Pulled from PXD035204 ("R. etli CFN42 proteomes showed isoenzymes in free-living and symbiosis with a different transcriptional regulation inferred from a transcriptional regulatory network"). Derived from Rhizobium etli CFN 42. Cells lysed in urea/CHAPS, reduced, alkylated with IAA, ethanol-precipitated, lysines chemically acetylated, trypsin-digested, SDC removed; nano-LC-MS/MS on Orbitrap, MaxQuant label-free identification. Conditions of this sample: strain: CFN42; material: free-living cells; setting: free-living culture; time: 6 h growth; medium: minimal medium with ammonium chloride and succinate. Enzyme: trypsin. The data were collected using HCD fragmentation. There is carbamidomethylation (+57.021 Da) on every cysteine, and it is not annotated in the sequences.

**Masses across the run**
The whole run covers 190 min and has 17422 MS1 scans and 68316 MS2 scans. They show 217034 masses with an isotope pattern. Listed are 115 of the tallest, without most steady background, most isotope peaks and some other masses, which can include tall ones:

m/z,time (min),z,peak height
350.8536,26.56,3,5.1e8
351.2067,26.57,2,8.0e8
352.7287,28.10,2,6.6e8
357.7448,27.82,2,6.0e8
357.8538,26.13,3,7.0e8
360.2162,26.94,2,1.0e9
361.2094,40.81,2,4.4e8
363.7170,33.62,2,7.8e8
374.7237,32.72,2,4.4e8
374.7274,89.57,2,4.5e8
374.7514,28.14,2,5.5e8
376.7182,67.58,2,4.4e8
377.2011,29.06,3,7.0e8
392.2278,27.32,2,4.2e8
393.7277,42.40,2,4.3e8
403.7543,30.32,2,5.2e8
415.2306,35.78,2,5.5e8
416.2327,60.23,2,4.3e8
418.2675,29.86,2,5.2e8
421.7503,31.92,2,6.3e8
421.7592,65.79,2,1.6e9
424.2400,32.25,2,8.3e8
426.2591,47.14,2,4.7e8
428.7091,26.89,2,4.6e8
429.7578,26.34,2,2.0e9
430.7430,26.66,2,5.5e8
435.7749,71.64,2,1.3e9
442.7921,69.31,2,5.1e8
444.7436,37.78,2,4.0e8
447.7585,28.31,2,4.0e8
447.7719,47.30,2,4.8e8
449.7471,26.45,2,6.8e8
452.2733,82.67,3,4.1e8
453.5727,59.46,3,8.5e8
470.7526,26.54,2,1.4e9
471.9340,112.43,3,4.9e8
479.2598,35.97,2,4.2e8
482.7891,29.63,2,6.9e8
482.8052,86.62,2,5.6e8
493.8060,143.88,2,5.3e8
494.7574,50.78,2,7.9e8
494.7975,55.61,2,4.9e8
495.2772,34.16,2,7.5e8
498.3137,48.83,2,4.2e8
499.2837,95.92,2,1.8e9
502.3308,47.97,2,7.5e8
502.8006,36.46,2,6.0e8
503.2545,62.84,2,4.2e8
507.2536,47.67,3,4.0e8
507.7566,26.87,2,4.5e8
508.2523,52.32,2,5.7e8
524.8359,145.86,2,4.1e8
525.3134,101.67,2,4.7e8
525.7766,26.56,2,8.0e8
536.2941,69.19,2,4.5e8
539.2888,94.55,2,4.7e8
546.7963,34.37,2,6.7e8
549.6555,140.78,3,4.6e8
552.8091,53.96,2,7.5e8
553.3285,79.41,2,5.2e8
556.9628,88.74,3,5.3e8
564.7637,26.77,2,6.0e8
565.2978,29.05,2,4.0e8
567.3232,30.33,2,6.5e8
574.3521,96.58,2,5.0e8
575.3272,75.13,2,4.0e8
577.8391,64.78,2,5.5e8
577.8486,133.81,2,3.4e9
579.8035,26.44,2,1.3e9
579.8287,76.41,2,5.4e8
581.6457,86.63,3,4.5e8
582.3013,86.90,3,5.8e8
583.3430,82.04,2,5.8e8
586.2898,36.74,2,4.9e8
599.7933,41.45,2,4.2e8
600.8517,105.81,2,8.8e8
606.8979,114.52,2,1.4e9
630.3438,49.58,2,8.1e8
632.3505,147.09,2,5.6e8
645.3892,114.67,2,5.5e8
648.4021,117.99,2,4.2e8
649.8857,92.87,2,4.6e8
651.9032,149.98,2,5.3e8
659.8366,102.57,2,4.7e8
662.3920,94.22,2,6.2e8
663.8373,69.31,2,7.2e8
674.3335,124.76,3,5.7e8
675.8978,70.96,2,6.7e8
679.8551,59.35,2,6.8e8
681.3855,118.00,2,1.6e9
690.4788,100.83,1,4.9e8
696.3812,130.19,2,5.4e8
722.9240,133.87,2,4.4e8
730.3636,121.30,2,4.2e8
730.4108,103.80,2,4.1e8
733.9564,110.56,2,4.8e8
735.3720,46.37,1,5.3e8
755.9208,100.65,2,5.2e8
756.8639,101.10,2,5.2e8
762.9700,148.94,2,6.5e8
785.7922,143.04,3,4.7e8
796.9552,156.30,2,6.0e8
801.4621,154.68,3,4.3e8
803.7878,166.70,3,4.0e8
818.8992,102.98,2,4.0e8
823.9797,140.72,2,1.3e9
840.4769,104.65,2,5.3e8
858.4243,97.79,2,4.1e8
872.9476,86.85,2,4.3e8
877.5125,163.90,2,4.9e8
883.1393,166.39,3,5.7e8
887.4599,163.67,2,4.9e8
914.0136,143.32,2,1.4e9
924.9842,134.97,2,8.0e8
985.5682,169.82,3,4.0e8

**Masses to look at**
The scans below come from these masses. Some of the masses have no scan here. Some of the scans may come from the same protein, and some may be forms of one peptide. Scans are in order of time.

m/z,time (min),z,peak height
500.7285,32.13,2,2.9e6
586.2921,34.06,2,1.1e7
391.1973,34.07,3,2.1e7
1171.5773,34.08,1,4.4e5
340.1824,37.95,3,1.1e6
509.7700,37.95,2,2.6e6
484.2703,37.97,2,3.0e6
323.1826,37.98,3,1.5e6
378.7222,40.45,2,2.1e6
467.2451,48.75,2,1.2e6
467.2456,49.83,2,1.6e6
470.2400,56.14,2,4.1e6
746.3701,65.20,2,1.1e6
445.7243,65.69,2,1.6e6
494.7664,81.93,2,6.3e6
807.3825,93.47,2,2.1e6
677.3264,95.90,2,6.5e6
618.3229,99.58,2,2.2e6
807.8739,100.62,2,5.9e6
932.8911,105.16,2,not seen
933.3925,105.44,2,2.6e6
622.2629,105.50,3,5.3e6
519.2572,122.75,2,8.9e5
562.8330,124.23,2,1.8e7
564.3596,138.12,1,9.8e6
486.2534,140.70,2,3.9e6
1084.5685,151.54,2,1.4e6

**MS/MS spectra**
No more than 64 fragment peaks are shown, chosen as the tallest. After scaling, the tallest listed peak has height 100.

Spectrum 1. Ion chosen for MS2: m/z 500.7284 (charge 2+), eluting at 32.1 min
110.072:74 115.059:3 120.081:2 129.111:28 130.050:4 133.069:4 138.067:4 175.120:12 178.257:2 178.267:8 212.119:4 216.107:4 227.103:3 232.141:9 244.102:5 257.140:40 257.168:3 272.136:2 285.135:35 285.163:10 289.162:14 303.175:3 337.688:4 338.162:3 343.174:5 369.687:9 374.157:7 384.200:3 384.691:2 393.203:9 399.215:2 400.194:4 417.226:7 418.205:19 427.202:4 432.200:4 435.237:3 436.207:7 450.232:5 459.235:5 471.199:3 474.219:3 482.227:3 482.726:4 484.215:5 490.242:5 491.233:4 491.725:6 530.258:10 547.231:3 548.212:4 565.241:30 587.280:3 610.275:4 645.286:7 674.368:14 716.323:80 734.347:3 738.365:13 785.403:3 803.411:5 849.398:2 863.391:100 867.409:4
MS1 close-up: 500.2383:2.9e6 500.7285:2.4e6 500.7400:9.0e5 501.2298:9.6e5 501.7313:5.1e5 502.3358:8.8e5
ID: HFADRPEE
Conf.: 99%
Next best: n/a
Annotated peaks: 374.157 y(3) | 530.258 y(4) | 645.286 y(5) | 716.323 y(6) | 863.391 y(7) | 432.200 y(7)(2+) | 285.135 b(2) | 471.199 b(4) | 427.202 b(7)(2+) | 130.050 y(1)-18 | 338.162 b(3)-18 | 610.275 b(5)-17 | 257.140 a(2) | 491.725 precursor-18(2+) | 227.103 int(PE) | 272.136 int(DR) | 343.174 int(ADR) | 490.242 int(FADR) | 110.072 Imm-H | 120.081 Imm-F

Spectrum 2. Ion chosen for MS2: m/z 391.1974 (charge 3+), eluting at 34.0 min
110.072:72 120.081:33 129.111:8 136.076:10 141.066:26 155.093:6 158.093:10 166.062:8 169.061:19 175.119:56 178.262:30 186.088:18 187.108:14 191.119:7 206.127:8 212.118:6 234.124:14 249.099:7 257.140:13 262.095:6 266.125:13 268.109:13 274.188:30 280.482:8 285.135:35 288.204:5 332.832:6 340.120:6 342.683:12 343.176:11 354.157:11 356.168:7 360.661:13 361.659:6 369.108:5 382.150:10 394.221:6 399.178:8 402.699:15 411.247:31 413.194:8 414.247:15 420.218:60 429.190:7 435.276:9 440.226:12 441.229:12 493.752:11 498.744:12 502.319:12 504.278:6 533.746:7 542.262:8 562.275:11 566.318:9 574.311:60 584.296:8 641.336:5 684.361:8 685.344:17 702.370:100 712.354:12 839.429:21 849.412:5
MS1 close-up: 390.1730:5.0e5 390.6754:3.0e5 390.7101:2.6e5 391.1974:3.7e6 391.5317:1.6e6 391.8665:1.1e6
ID: ANFHQYHVR
Conf.: 99%
Next best: n/a
Annotated peaks: 175.119 y(1) | 274.188 y(2) | 411.247 y(3) | 206.127 y(3)(2+) | 574.311 y(4) | 702.370 y(5) | 839.429 y(6) | 420.218 y(6)(2+) | 280.482 y(6)(3+) | 493.752 y(7)(2+) | 186.088 b(2) | 394.221 y(3)-17 | 685.344 y(5)-17 | 343.176 y(5)-17(2+) | 542.262 y(8)-17(2+) | 169.061 b(2)-17 | 158.093 a(2) | 257.140 int(FH-28) | 266.125 int(HQ) | 285.135 int(FH) | 399.178 int(NFH) | 413.194 int(FHQ) | 429.190 int(HQY) | 110.072 Imm-H | 120.081 Imm-F | 136.076 Imm-Y

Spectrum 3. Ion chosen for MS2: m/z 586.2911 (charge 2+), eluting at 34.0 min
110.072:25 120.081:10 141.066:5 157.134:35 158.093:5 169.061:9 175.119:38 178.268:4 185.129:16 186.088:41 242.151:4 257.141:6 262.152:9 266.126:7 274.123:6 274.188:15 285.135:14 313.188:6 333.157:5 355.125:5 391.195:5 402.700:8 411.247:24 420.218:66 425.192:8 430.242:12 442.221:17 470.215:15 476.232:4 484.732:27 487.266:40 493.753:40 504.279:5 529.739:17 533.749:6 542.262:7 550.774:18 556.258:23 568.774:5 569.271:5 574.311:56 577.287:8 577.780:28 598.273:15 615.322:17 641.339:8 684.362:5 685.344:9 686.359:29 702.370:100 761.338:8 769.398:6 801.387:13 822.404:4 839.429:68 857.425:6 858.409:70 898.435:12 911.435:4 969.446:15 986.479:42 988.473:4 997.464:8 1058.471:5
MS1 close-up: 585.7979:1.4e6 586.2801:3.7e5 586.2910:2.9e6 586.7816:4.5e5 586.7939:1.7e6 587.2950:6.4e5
Same neutral mass as scan 2, in a different charge state and at about the same time. Recurring here: that scan's y(1), y(2), y(3), y(4), y(5), y(6), y(6)(2+) and y(7)(2+).
ID: ANFHQYHVR
Conf.: 99%
Next best: n/a
Annotated peaks: 175.119 y(1) | 274.188 y(2) | 411.247 y(3) | 574.311 y(4) | 702.370 y(5) | 839.429 y(6) | 420.218 y(6)(2+) | 493.753 y(7)(2+) | 550.774 y(8)(2+) | 186.088 b(2) | 333.157 b(3) | 470.215 b(4) | 598.273 b(5) | 761.338 b(6) | 997.464 b(8) | 685.344 y(5)-17 | 822.404 y(6)-17 | 542.262 y(8)-17(2+) | 169.061 b(2)-17 | 158.093 a(2) | 442.221 a(4) | 577.287 precursor-18(2+) | 577.780 precursor-17(2+) | 257.141 int(FH-28) | 266.126 int(HQ) | 285.135 int(FH) | 110.072 Imm-H | 120.081 Imm-F

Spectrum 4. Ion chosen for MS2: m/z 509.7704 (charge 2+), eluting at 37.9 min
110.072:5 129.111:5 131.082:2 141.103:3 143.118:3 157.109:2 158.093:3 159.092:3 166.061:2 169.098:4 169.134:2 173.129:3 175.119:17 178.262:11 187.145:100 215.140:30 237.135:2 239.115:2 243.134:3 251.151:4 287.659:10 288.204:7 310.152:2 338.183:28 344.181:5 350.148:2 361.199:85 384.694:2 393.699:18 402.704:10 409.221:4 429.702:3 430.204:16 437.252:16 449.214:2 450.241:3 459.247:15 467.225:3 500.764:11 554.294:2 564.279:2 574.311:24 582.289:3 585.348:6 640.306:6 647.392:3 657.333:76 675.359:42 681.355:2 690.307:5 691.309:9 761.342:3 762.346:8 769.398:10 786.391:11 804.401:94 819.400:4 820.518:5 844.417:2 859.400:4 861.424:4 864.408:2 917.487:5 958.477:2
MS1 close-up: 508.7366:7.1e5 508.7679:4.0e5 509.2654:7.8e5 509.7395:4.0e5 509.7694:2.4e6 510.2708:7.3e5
ID: ISHLTEYR
Conf.: 90%
Next best: n/a
Annotated peaks: 175.119 y(1) | 467.225 y(3) | 338.183 b(3) | 681.355 b(6) | 844.417 b(7) | 157.109 y(1)-18 | 158.093 y(1)-17 | 449.214 y(3)-18 | 173.129 a(2) | 500.764 precursor-18(2+) | 110.072 Imm-H

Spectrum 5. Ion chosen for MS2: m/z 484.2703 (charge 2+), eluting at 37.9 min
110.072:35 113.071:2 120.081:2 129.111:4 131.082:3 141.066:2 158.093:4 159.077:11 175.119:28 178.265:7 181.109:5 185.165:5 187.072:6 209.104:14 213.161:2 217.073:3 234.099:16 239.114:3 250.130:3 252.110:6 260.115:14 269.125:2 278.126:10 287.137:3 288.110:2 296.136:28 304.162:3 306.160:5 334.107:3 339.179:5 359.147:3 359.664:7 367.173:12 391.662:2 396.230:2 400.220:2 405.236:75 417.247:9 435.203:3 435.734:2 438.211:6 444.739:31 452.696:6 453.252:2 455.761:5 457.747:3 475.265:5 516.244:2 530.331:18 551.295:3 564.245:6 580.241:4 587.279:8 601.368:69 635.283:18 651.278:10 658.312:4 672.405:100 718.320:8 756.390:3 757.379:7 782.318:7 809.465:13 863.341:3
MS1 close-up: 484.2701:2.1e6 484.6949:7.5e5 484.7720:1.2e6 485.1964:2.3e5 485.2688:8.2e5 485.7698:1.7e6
ID: GTHAALLER
Conf.: 99%
Next best: n/a
Annotated peaks: 175.119 y(1) | 304.162 y(2) | 417.247 y(3) | 530.331 y(4) | 601.368 y(5) | 672.405 y(6) | 809.465 y(7) | 405.236 y(7)(2+) | 455.761 y(8)(2+) | 159.077 b(2) | 296.136 b(3) | 367.173 b(4) | 438.211 b(5) | 551.295 b(6) | 158.093 y(1)-17 | 287.137 y(2)-17 | 400.220 y(3)-17 | 396.230 y(7)-18(2+) | 141.066 b(2)-18 | 278.126 b(3)-18 | 131.082 a(2) | 339.179 a(4) | 475.265 precursor-18(2+) | 181.109 int(HA-28) | 209.104 int(HA) | 239.114 int(TH) | 110.072 Imm-H

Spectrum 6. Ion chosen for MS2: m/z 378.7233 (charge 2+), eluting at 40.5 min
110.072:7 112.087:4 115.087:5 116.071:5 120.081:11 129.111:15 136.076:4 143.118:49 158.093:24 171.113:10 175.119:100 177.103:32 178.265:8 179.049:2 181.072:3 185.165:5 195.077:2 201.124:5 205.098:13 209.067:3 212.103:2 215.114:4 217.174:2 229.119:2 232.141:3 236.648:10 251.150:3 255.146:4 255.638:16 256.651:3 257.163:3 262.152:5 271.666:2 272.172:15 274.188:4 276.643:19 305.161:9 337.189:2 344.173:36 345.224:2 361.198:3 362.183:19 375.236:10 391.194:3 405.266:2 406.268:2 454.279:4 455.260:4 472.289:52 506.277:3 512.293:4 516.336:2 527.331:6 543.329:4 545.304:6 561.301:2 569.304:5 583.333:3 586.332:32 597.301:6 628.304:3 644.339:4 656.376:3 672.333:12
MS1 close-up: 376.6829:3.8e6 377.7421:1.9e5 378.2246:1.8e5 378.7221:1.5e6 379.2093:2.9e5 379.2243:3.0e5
ID: GLNPTVR
Conf.: 90%
Next best: n/a
Annotated peaks: 175.119 y(1) | 274.188 y(2) | 375.236 y(3) | 472.289 y(4) | 236.648 y(4)(2+) | 586.332 y(5) | 171.113 b(2) | 158.093 y(1)-17 | 454.279 y(4)-18 | 455.260 y(4)-17 | 569.304 y(5)-17 | 143.118 a(2) | 257.163 a(3) | 201.124 int(TV) | 212.103 int(NP) | 112.087 Imm-R-17

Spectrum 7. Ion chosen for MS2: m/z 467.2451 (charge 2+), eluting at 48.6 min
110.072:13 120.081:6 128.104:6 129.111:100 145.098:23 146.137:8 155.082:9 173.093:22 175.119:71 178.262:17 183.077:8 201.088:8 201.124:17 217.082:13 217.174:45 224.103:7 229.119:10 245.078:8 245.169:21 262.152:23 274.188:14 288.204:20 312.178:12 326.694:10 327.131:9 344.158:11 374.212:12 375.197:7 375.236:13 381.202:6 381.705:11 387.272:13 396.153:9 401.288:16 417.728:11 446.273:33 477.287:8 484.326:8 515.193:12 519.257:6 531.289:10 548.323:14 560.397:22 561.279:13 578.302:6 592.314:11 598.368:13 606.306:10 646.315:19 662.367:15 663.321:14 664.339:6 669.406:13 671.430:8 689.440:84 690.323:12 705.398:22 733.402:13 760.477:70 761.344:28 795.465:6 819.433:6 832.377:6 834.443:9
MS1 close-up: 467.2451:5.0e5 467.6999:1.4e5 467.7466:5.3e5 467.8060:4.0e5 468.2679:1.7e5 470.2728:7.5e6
ID: EAANM(ox)ILR
Conf.: 99%
Next best: n/a
Annotated peaks: 175.119 y(1) | 288.204 y(2) | 401.288 y(3) | 548.323 y(4) | 662.367 y(5) | 733.402 y(6) | 201.088 b(2) | 484.326 y(4)-64 | 598.368 y(5)-64 | 669.406 y(6)-64 | 183.077 b(2)-18 | 515.193 b(5)-18 | 173.093 a(2)

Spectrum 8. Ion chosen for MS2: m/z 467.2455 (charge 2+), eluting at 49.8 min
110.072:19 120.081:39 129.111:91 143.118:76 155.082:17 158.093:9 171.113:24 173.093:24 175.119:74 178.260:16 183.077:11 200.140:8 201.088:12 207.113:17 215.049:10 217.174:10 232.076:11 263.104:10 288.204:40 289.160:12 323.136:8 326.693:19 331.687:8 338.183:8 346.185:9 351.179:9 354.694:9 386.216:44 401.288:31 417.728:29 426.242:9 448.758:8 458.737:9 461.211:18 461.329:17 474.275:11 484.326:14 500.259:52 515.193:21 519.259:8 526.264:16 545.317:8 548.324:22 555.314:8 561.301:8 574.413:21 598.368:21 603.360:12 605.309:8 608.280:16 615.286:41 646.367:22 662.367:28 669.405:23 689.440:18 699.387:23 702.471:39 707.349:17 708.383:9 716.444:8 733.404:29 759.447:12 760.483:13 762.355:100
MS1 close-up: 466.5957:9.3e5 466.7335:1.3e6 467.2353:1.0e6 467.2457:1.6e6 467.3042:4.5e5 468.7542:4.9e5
The same precursor as scan 7. Shared peaks include that scan's b(2), y(1), y(2), y(3), y(4), y(5) and y(6).
ID: EAANM(ox)ILR
Conf.: 99%
Next best: n/a
Annotated peaks: 175.119 y(1) | 288.204 y(2) | 401.288 y(3) | 548.324 y(4) | 662.367 y(5) | 331.687 y(5)(2+) | 733.404 y(6) | 201.088 b(2) | 158.093 y(1)-17 | 484.326 y(4)-64 | 598.368 y(5)-64 | 669.405 y(6)-64 | 183.077 b(2)-18 | 515.193 b(5)-18 | 173.093 a(2) | 458.737 precursor-17(2+)

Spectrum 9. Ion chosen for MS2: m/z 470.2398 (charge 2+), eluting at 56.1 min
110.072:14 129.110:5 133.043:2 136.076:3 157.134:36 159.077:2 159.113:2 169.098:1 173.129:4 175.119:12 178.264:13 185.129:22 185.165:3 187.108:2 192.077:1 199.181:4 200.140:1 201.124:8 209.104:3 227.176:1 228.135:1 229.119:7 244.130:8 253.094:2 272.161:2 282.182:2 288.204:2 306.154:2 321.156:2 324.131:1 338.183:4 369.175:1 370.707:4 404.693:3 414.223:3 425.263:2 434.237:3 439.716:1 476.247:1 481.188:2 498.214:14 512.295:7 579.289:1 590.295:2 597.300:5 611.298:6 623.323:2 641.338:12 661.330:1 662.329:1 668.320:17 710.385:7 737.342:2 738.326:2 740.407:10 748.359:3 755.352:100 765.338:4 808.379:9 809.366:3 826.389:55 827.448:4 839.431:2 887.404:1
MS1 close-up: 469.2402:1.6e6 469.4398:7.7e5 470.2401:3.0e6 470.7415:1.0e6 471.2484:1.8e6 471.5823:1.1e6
ID: IASGLCYR
Conf.: 99%
Next best: n/a
Annotated peaks: 175.119 y(1) | 338.183 y(2) | 498.214 y(3) | 611.298 y(4) | 306.154 y(4)(2+) | 668.320 y(5) | 755.352 y(6) | 826.389 y(7) | 185.129 b(2) | 272.161 b(3) | 321.156 y(2)-17 | 481.188 y(3)-17 | 737.342 y(6)-18 | 738.326 y(6)-17 | 369.175 y(6)-18(2+) | 808.379 y(7)-18 | 809.366 y(7)-17 | 404.693 y(7)-18(2+) | 157.134 a(2) | 159.077 int(AS) | 133.043 Imm-C(cam) | 136.076 Imm-Y

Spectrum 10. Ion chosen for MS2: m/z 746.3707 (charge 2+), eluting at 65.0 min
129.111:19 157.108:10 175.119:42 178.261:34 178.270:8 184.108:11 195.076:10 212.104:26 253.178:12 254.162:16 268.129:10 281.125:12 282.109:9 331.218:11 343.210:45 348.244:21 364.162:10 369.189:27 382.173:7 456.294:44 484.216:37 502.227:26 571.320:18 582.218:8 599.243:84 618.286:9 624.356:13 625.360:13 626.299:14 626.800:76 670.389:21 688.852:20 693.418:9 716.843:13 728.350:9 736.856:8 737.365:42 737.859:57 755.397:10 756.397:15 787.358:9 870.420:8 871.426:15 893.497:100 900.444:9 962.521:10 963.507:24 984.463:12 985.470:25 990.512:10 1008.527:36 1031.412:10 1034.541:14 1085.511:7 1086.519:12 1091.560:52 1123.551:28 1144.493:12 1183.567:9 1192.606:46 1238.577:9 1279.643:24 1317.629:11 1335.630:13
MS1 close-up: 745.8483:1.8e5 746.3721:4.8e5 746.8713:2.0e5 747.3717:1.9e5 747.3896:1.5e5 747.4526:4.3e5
ID: unidentified

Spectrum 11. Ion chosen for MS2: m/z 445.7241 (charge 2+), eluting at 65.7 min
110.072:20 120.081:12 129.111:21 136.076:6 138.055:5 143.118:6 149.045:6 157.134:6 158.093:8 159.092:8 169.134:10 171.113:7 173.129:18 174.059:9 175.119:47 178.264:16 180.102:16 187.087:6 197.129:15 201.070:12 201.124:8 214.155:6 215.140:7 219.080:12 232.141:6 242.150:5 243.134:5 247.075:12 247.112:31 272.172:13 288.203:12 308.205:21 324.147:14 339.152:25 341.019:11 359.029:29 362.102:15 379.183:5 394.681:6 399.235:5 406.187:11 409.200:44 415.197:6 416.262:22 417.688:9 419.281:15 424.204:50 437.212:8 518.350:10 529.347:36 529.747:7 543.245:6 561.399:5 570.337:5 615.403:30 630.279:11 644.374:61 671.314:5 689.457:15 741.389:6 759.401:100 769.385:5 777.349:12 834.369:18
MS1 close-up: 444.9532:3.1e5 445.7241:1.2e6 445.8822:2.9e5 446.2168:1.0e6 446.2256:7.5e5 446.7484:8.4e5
ID: LGEMLDGR
Conf.: 50%
Next best: MDTAPVTR (confidence 5%)
Another sequence also explains some of the peaks.
Annotated peaks, taking the likeliest candidate: 175.119 y(1) | 232.141 y(2) | 777.349 y(7) | 171.113 b(2) | 158.093 y(1)-17 | 143.118 a(2) | 437.212 precursor-17(2+)
Looks chimeric with: IM(ox)QLGFSHACR, charge 3, m/z 445.88; its peaks: 406.187 y(3) | 543.245 y(4) | 630.279 y(5) | 834.369 y(7)

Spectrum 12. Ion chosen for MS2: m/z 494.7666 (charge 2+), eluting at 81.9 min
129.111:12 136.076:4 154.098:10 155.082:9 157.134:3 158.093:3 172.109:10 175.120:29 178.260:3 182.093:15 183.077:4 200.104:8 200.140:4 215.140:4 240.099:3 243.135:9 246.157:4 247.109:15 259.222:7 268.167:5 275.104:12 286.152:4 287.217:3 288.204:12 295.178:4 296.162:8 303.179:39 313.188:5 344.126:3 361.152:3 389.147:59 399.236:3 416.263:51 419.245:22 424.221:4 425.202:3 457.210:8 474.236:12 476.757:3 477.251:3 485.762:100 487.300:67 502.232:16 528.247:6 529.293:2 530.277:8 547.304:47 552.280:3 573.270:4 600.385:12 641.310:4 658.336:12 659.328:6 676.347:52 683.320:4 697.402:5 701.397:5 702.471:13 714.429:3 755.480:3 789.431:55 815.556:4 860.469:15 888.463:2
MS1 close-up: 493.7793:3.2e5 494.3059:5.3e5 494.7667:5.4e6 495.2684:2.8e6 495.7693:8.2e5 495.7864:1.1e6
ID: QALEQMLR
Conf.: 99%
Next best: n/a
Annotated peaks: 175.120 y(1) | 288.204 y(2) | 419.245 y(3) | 547.304 y(4) | 676.347 y(5) | 789.431 y(6) | 860.469 y(7) | 200.104 b(2) | 313.188 b(3) | 158.093 y(1)-17 | 529.293 y(4)-18 | 530.277 y(4)-17 | 658.336 y(5)-18 | 182.093 b(2)-18 | 183.077 b(2)-17 | 295.178 b(3)-18 | 296.162 b(3)-17 | 424.221 b(4)-18 | 425.202 b(4)-17 | 552.280 b(5)-18 | 683.320 b(6)-18 | 172.109 a(2) | 485.762 precursor-18(2+) | 215.140 int(LE-28) | 243.135 int(LE) | 502.232 int(LEQM)

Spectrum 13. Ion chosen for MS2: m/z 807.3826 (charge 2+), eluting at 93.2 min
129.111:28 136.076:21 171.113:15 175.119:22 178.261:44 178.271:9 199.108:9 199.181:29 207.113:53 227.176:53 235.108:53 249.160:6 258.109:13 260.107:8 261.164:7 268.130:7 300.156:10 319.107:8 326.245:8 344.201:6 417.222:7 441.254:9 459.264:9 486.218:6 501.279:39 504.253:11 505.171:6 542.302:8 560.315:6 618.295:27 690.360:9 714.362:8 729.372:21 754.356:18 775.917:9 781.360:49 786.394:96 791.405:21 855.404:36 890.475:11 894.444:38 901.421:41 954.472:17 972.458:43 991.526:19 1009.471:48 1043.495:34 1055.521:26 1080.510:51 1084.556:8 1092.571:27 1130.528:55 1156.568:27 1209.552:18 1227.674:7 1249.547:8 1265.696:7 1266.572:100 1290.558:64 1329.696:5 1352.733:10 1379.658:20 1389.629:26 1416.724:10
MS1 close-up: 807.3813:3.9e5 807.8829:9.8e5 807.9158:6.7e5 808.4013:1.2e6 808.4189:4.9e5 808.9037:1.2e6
ID: AYIGEADLYNSNGAR
Conf.: 99%
Next best: n/a
Annotated peaks: 175.119 y(1) | 417.222 y(4) | 504.253 y(5) | 618.295 y(6) | 781.360 y(7) | 894.444 y(8) | 1009.471 y(9) | 1080.510 y(10) | 1209.552 y(11) | 1266.572 y(12) | 1379.658 y(13) | 235.108 b(2) | 1249.547 y(12)-17 | 207.113 a(2) | 258.109 int(GEA) | 300.156 int(IGE) | 136.076 Imm-Y

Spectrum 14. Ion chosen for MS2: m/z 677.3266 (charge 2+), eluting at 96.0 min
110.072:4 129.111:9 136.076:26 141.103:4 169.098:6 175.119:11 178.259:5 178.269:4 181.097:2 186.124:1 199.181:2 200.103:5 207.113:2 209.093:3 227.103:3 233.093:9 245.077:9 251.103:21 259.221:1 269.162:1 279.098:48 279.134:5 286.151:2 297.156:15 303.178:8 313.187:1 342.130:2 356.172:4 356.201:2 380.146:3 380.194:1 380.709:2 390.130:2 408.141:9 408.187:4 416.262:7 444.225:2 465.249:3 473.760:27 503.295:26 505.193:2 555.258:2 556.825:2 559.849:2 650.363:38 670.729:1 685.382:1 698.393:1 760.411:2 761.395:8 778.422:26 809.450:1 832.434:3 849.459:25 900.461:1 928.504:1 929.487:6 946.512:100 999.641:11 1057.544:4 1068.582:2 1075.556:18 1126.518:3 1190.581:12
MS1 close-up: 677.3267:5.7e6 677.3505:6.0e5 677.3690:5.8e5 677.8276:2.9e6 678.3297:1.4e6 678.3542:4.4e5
ID: YDEPAQFSLQR
Conf.: 99%
Next best: n/a
Annotated peaks: 175.119 y(1) | 303.178 y(2) | 416.262 y(3) | 503.295 y(4) | 650.363 y(5) | 778.422 y(6) | 849.459 y(7) | 946.512 y(8) | 473.760 y(8)(2+) | 1075.556 y(9) | 1190.581 y(10) | 279.098 b(2) | 408.141 b(3) | 505.193 b(4) | 286.151 y(2)-17 | 760.411 y(6)-18 | 761.395 y(6)-17 | 380.709 y(6)-18(2+) | 832.434 y(7)-17 | 928.504 y(8)-18 | 929.487 y(8)-17 | 465.249 y(8)-17(2+) | 1057.544 y(9)-18 | 390.130 b(3)-18 | 251.103 a(2) | 380.146 a(3) | 141.103 int(PA-28) | 169.098 int(PA) | 200.103 int(AQ) | 209.093 int(EP-18) | 227.103 int(EP) | 245.077 int(DE) | 297.156 int(PAQ) | 342.130 int(DEP) | 444.225 int(PAQF) | 136.076 Imm-Y

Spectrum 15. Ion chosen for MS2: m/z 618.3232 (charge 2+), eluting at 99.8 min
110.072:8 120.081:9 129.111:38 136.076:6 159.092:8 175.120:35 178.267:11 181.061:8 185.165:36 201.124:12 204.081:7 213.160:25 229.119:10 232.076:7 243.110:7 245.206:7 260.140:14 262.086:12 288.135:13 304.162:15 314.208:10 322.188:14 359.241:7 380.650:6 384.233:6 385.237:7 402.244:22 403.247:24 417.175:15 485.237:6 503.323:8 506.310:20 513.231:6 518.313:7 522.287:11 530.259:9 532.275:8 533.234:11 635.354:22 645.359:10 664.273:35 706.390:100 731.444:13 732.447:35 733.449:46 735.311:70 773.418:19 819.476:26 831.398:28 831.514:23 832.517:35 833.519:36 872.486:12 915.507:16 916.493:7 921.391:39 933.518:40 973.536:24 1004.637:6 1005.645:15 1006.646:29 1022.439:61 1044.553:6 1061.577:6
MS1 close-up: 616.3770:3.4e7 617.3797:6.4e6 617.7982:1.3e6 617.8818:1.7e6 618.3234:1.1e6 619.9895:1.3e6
ID: SSQNIAEFAIR
Conf.: 99%
Next best: n/a
Annotated peaks: 175.120 y(1) | 359.241 y(3) | 506.310 y(4) | 635.354 y(5) | 706.390 y(6) | 819.476 y(7) | 933.518 y(8) | 1061.577 y(9) | 417.175 b(4) | 530.259 b(5) | 915.507 y(8)-18 | 916.493 y(8)-17 | 1044.553 y(9)-17 | 522.287 y(9)-18(2+) | 513.231 b(5)-17 | 120.081 Imm-F
Looks chimeric with: VLTWAMENDR, charge 2, m/z 617.80; its peaks: 213.160 b(2) | 314.208 b(3) | 533.234 y(4) | 664.273 y(5) | 735.311 y(6) | 921.391 y(7) | 1022.439 y(8)

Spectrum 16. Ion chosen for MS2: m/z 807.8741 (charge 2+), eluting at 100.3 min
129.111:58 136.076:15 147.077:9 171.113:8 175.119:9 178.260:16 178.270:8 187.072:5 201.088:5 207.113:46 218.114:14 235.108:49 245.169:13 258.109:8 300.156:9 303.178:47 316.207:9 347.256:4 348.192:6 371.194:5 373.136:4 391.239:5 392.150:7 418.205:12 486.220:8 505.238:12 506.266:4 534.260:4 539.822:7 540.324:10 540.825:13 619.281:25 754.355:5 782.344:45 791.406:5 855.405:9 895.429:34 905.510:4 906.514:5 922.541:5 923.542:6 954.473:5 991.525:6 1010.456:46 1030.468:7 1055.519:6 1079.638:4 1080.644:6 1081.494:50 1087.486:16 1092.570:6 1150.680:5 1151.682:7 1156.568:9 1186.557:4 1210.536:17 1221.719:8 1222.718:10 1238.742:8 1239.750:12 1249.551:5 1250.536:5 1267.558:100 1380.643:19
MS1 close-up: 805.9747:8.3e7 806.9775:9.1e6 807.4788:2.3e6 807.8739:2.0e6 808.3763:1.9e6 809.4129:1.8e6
Relative to scan 13, this peptide measures about 0.98 Da heavier. Shared peaks include that scan's b(2) and y(1). Moved by the same mass: scan 13's y(4) to 418.205, y(5) to 505.238, y(6) to 619.281, y(7) to 782.344, y(8) to 895.429.
ID: AYIGEADLYNSN(deam)GAR
Conf.: 99%
Next best: n/a
Annotated peaks: 175.119 y(1) | 303.178 y(3) | 418.205 y(4) | 505.238 y(5) | 619.281 y(6) | 782.344 y(7) | 895.429 y(8) | 1010.456 y(9) | 1081.494 y(10) | 1210.536 y(11) | 1267.558 y(12) | 1380.643 y(13) | 235.108 b(2) | 348.192 b(3) | 534.260 b(5) | 1249.551 y(12)-18 | 1250.536 y(12)-17 | 207.113 a(2) | 171.113 int(IG) | 187.072 int(GE) | 201.088 int(EA) | 258.109 int(GEA) | 300.156 int(IGE) | 371.194 int(IGEA) | 373.136 int(GEAD) | 136.076 Imm-Y

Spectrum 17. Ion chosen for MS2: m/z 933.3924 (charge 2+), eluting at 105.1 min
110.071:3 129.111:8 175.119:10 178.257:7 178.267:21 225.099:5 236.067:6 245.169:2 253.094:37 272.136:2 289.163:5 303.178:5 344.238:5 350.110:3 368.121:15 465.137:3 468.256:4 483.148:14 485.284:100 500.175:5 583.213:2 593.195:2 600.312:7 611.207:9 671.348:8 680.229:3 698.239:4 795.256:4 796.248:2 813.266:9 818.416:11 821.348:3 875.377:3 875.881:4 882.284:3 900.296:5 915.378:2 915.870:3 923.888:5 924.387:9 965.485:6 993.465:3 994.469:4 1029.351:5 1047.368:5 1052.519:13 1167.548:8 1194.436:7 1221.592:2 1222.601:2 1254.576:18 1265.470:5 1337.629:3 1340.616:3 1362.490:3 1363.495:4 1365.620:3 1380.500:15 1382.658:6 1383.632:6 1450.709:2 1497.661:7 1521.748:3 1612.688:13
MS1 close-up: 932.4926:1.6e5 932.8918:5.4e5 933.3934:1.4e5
ID: DHDDQSDSFFADPVNR selected as M+1
Conf.: 99%
Next best: n/a
Annotated peaks: 175.119 y(1) | 289.163 y(2) | 485.284 y(4) | 600.312 y(5) | 671.348 y(6) | 818.416 y(7) | 965.485 y(8) | 1052.519 y(9) | 1167.548 y(10) | 1254.576 y(11) | 1497.661 y(13) | 1612.688 y(14) | 875.377 y(15)(2+) | 253.094 b(2) | 368.121 b(3) | 483.148 b(4) | 611.207 b(5) | 698.239 b(6) | 813.266 b(7) | 900.296 b(8) | 1047.368 b(9) | 1194.436 b(10) | 1265.470 b(11) | 1380.500 b(12) | 272.136 y(2)-17 | 468.256 y(4)-17 | 1365.620 y(12)-17 | 350.110 b(3)-18 | 465.137 b(4)-18 | 593.195 b(5)-18 | 680.229 b(6)-18 | 795.256 b(7)-18 | 882.284 b(8)-18 | 1029.351 b(9)-18 | 1362.490 b(12)-18 | 225.099 a(2) | 583.213 a(5) | 923.888 precursor-18(2+) | 924.387 precursor-17(2+) | 110.071 Imm-H | 875.881 y(15)(2+) M+1 | 1363.495 b(12)-18 M+1

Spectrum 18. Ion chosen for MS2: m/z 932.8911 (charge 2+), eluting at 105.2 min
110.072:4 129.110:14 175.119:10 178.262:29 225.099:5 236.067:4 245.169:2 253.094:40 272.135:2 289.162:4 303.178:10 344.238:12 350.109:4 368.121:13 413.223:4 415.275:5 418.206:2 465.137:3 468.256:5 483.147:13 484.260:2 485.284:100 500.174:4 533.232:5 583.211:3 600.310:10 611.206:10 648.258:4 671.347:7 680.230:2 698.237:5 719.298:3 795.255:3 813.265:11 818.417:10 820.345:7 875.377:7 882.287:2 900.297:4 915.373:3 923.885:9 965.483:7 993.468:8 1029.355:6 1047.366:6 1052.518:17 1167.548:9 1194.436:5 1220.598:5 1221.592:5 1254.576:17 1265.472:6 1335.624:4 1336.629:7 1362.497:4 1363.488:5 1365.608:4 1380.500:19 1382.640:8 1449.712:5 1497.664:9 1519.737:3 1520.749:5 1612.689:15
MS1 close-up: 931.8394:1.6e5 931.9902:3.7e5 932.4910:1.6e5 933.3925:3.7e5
ID: DHDDQSDSFFADPVNR
Conf.: 99%
Next best: n/a
Annotated peaks: 175.119 y(1) | 289.162 y(2) | 485.284 y(4) | 600.310 y(5) | 671.347 y(6) | 818.417 y(7) | 965.483 y(8) | 1052.518 y(9) | 1167.548 y(10) | 1254.576 y(11) | 1382.640 y(12) | 1497.664 y(13) | 1612.689 y(14) | 875.377 y(15)(2+) | 253.094 b(2) | 368.121 b(3) | 483.147 b(4) | 611.206 b(5) | 698.237 b(6) | 813.265 b(7) | 900.297 b(8) | 1047.366 b(9) | 1194.436 b(10) | 1265.472 b(11) | 1380.500 b(12) | 272.135 y(2)-17 | 468.256 y(4)-17 | 1365.608 y(12)-17 | 350.109 b(3)-18 | 465.137 b(4)-18 | 680.230 b(6)-18 | 795.255 b(7)-18 | 882.287 b(8)-18 | 1029.355 b(9)-18 | 1362.497 b(12)-18 | 225.099 a(2) | 583.211 a(5) | 923.885 precursor-18(2+) | 110.072 Imm-H

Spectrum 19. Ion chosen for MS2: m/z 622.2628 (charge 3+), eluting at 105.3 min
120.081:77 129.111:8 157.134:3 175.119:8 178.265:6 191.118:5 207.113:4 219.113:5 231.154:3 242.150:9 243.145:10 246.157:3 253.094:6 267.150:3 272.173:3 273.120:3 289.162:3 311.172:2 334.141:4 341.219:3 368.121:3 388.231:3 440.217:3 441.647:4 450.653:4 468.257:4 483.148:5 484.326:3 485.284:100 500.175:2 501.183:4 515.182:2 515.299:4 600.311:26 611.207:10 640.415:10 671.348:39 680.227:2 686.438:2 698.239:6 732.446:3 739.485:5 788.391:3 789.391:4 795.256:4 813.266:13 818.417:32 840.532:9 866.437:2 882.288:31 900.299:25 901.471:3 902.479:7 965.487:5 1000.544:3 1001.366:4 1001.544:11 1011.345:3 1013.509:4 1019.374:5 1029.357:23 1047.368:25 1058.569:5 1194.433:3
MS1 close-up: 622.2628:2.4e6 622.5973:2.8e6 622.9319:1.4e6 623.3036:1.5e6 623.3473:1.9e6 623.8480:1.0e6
The same neutral mass as scan 18, at another charge and at about the same time. Shared peaks include that scan's b(10), y(1), y(2), y(4), y(5), y(6), y(7) and y(8).
ID: DHDDQSDSFFADPVNR
Conf.: 99%
Next best: n/a
Annotated peaks: 175.119 y(1) | 289.162 y(2) | 388.231 y(3) | 485.284 y(4) | 243.145 y(4)(2+) | 600.311 y(5) | 671.348 y(6) | 818.417 y(7) | 965.487 y(8) | 253.094 b(2) | 368.121 b(3) | 483.148 b(4) | 611.207 b(5) | 698.239 b(6) | 813.266 b(7) | 900.299 b(8) | 450.653 b(8)(2+) | 1047.368 b(9) | 1194.433 b(10) | 468.257 y(4)-17 | 680.227 b(6)-18 | 795.256 b(7)-18 | 882.288 b(8)-18 | 441.647 b(8)-18(2+) | 1029.357 b(9)-18 | 515.182 b(9)-18(2+) | 1019.374 a(9) | 191.118 int(FA-28) | 219.113 int(FA) | 311.172 int(PVN) | 334.141 int(FAD) | 120.081 Imm-F

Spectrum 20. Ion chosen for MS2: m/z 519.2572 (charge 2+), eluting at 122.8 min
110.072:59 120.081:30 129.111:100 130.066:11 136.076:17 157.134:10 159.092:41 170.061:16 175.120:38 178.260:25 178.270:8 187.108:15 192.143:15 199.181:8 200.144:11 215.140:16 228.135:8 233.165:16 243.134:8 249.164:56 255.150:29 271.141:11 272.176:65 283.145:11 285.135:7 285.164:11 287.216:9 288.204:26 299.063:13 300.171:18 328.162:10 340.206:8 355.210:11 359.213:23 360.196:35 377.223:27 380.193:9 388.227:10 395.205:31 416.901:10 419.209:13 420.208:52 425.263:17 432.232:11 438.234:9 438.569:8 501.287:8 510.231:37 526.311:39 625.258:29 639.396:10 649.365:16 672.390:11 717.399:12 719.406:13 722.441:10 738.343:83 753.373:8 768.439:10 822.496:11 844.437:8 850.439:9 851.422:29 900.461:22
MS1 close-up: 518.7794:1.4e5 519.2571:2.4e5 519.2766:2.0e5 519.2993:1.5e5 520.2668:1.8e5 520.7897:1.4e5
ID: WLLDN(deam)GYR
Conf.: 99%
Next best: n/a
Annotated peaks: 175.120 y(1) | 395.205 y(3) | 510.231 y(4) | 625.258 y(5) | 738.343 y(6) | 851.422 y(7) | 300.171 b(2) | 272.176 a(2) | 136.076 Imm-Y | 159.092 Imm-W

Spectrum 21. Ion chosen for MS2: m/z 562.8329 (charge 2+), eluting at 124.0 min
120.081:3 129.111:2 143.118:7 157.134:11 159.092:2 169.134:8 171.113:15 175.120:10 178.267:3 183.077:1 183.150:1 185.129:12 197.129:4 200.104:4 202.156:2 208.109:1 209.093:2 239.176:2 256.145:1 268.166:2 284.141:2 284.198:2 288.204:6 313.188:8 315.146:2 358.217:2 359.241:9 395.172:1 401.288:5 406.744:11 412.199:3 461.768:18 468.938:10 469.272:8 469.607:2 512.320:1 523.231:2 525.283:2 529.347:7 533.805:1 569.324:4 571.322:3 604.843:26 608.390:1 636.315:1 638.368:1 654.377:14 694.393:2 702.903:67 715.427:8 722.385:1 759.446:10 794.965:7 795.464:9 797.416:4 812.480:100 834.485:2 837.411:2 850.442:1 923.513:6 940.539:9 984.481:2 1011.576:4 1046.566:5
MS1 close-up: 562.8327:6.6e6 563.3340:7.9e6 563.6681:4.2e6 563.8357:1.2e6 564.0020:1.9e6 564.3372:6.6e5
ID: LAQPWQIIR
Conf.: 99%
Next best: n/a
Annotated peaks: 175.120 y(1) | 288.204 y(2) | 401.288 y(3) | 529.347 y(4) | 715.427 y(5) | 358.217 y(5)(2+) | 812.480 y(6) | 406.744 y(6)(2+) | 940.539 y(7) | 1011.576 y(8) | 185.129 b(2) | 313.188 b(3) | 512.320 y(4)-17 | 923.513 y(7)-17 | 157.134 a(2) | 200.104 int(AQ) | 256.145 int(PW-28) | 284.141 int(PW) | 315.146 int(WQ) | 412.199 int(QPW) | 525.283 int(PWQI) | 638.368 int(PWQII) | 159.092 Imm-W

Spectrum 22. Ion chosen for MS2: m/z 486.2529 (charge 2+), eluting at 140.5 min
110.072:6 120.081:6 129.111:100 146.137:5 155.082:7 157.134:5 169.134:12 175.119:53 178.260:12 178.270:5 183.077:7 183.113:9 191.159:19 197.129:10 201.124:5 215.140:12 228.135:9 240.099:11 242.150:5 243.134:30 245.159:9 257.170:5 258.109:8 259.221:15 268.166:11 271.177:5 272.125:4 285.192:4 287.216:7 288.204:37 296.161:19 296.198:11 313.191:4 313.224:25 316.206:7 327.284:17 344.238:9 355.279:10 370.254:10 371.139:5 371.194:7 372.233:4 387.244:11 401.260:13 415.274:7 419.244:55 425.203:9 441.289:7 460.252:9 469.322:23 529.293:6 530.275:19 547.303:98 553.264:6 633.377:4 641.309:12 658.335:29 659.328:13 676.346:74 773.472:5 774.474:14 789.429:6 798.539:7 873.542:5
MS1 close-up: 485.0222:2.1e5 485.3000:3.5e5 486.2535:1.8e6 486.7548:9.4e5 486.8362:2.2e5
Relative to scan 12, this peptide measures about 17.03 Da lighter. Shared peaks include that scan's y(1), y(2), y(3), y(4), y(5) and y(6). Shifted by that mass: scan 12's b(2) to 183.077, b(3) to 296.161.
ID: (pyro)-QALEQMLR
Conf.: 99%
Next best: n/a
Annotated peaks: 175.119 y(1) | 288.204 y(2) | 419.244 y(3) | 547.303 y(4) | 676.346 y(5) | 789.429 y(6) | 183.077 b(2) | 296.161 b(3) | 425.203 b(4) | 553.264 b(5) | 271.177 y(2)-17 | 529.293 y(4)-18 | 530.275 y(4)-17 | 658.335 y(5)-18 | 155.082 a(2) | 268.166 a(3) | 215.140 int(LE-28) | 240.099 int(EQ-18) | 243.134 int(LE) | 258.109 int(EQ) | 371.194 int(LEQ)

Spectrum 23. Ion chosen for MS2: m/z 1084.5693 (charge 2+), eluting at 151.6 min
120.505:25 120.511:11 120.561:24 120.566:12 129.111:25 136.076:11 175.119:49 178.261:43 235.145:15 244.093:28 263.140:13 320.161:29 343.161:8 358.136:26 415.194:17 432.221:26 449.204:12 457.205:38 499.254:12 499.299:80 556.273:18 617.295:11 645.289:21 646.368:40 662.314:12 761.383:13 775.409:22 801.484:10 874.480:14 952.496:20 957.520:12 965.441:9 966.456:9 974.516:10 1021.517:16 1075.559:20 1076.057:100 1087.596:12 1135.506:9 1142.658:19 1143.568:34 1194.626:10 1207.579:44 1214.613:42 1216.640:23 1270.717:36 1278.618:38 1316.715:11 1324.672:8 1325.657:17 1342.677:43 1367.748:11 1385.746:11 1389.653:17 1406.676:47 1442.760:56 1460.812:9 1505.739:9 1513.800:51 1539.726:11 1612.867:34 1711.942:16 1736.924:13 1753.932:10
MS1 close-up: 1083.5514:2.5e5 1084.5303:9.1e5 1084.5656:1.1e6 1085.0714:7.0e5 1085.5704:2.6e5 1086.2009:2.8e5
ID: NENVVVAGDGAGGNIALETVLR
Conf.: 99%
Next best: n/a
Annotated peaks: 175.119 y(1) | 801.484 y(7) | 1142.658 y(11) | 1270.717 y(13) | 1385.746 y(14) | 1442.760 y(15) | 1513.800 y(16) | 1612.867 y(17) | 1711.942 y(18) | 244.093 b(2) | 358.136 b(3) | 457.205 b(4) | 556.273 b(5) | 1075.559 precursor-18(2+) | 1076.057 precursor-17(2+) | 343.161 int(ENV)

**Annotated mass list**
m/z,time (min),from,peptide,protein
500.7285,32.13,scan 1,HFADRPEE,Esterase/lipase/thioesterase family protein (Q2K9H7)
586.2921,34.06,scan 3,ANFHQYHVR,Hypothetical conserved protein (Q2K135)
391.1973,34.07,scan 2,ANFHQYHVR,Hypothetical conserved protein (Q2K135)
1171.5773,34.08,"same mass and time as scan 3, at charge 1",ANFHQYHVR,Hypothetical conserved protein (Q2K135)
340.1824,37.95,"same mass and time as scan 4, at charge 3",ISHLTEYR,Transglutaminase protein (Q2K5G2)
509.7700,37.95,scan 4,ISHLTEYR,Transglutaminase protein (Q2K5G2)
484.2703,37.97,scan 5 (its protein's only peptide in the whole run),GTHAALLER,"ABC transporter, ATP-binding protein (Q2KAB8) (rests on one peptide)"
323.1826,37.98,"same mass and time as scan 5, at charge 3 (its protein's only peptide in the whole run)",GTHAALLER,"ABC transporter, ATP-binding protein (Q2KAB8) (rests on one peptide)"
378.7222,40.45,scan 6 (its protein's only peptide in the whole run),GLNPTVR,mdeAe (rests on one peptide)
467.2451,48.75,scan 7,EAANM(ox)ILR,Hypothetical conserved protein (Q2K135)
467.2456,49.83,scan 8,EAANM(ox)ILR,Hypothetical conserved protein (Q2K135)
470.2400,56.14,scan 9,IASGLCYR,Transglutaminase protein (Q2K5G2)
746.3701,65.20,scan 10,no label,-
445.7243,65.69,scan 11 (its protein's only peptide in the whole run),LGEMLDGR (uncertain),"Type III secretory system protein (Q8KKZ3), if the peptide is right (rests on one peptide)"
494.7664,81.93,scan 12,QALEQMLR,Hypothetical conserved protein (Q2K135)
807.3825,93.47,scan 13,AYIGEADLYNSNGAR,Hypothetical conserved protein (Q2K135)
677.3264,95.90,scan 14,YDEPAQFSLQR,Transglutaminase protein (Q2K5G2)
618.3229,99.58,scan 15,SSQNIAEFAIR,Esterase/lipase/thioesterase family protein (Q2K9H7)
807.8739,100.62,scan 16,AYIGEADLYNSN(deam)GAR,Hypothetical conserved protein (Q2K135)
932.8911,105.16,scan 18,DHDDQSDSFFADPVNR,Hypothetical conserved protein (Q2K135)
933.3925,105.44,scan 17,DHDDQSDSFFADPVNR selected as M+1,Hypothetical conserved protein (Q2K135)
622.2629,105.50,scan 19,DHDDQSDSFFADPVNR,Hypothetical conserved protein (Q2K135)
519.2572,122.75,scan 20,WLLDN(deam)GYR,Esterase/lipase/thioesterase family protein (Q2K9H7)
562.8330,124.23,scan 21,LAQPWQIIR,Hypothetical conserved protein (Q2K135)
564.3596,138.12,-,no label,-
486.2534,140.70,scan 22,(pyro)-QALEQMLR,Hypothetical conserved protein (Q2K135)
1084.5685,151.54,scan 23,NENVVVAGDGAGGNIALETVLR,Esterase/lipase/thioesterase family protein (Q2K9H7)

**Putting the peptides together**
- Scans 1, 15, 20 and 23: 4 peptides of Esterase/lipase/thioesterase family protein (RHE_CH01714, Q2K9H7). These scans cover residues 173-202 and 329-347 of its 347 residues.
- Scans 2, 3, 7, 8, 12, 13, 16, 17, 18, 19, 21 and 22: 6 peptides of Hypothetical conserved protein (RHE_PE00394, Q2K135). These scans cover residues 38-61, 65-97 and 104-111 of its 136 residues.
- Scans 4, 9 and 14: 3 peptides of Transglutaminase protein (RHE_CH03158, Q2K5G2). These scans cover residues 5-23 and 232-239 of its 274 residues.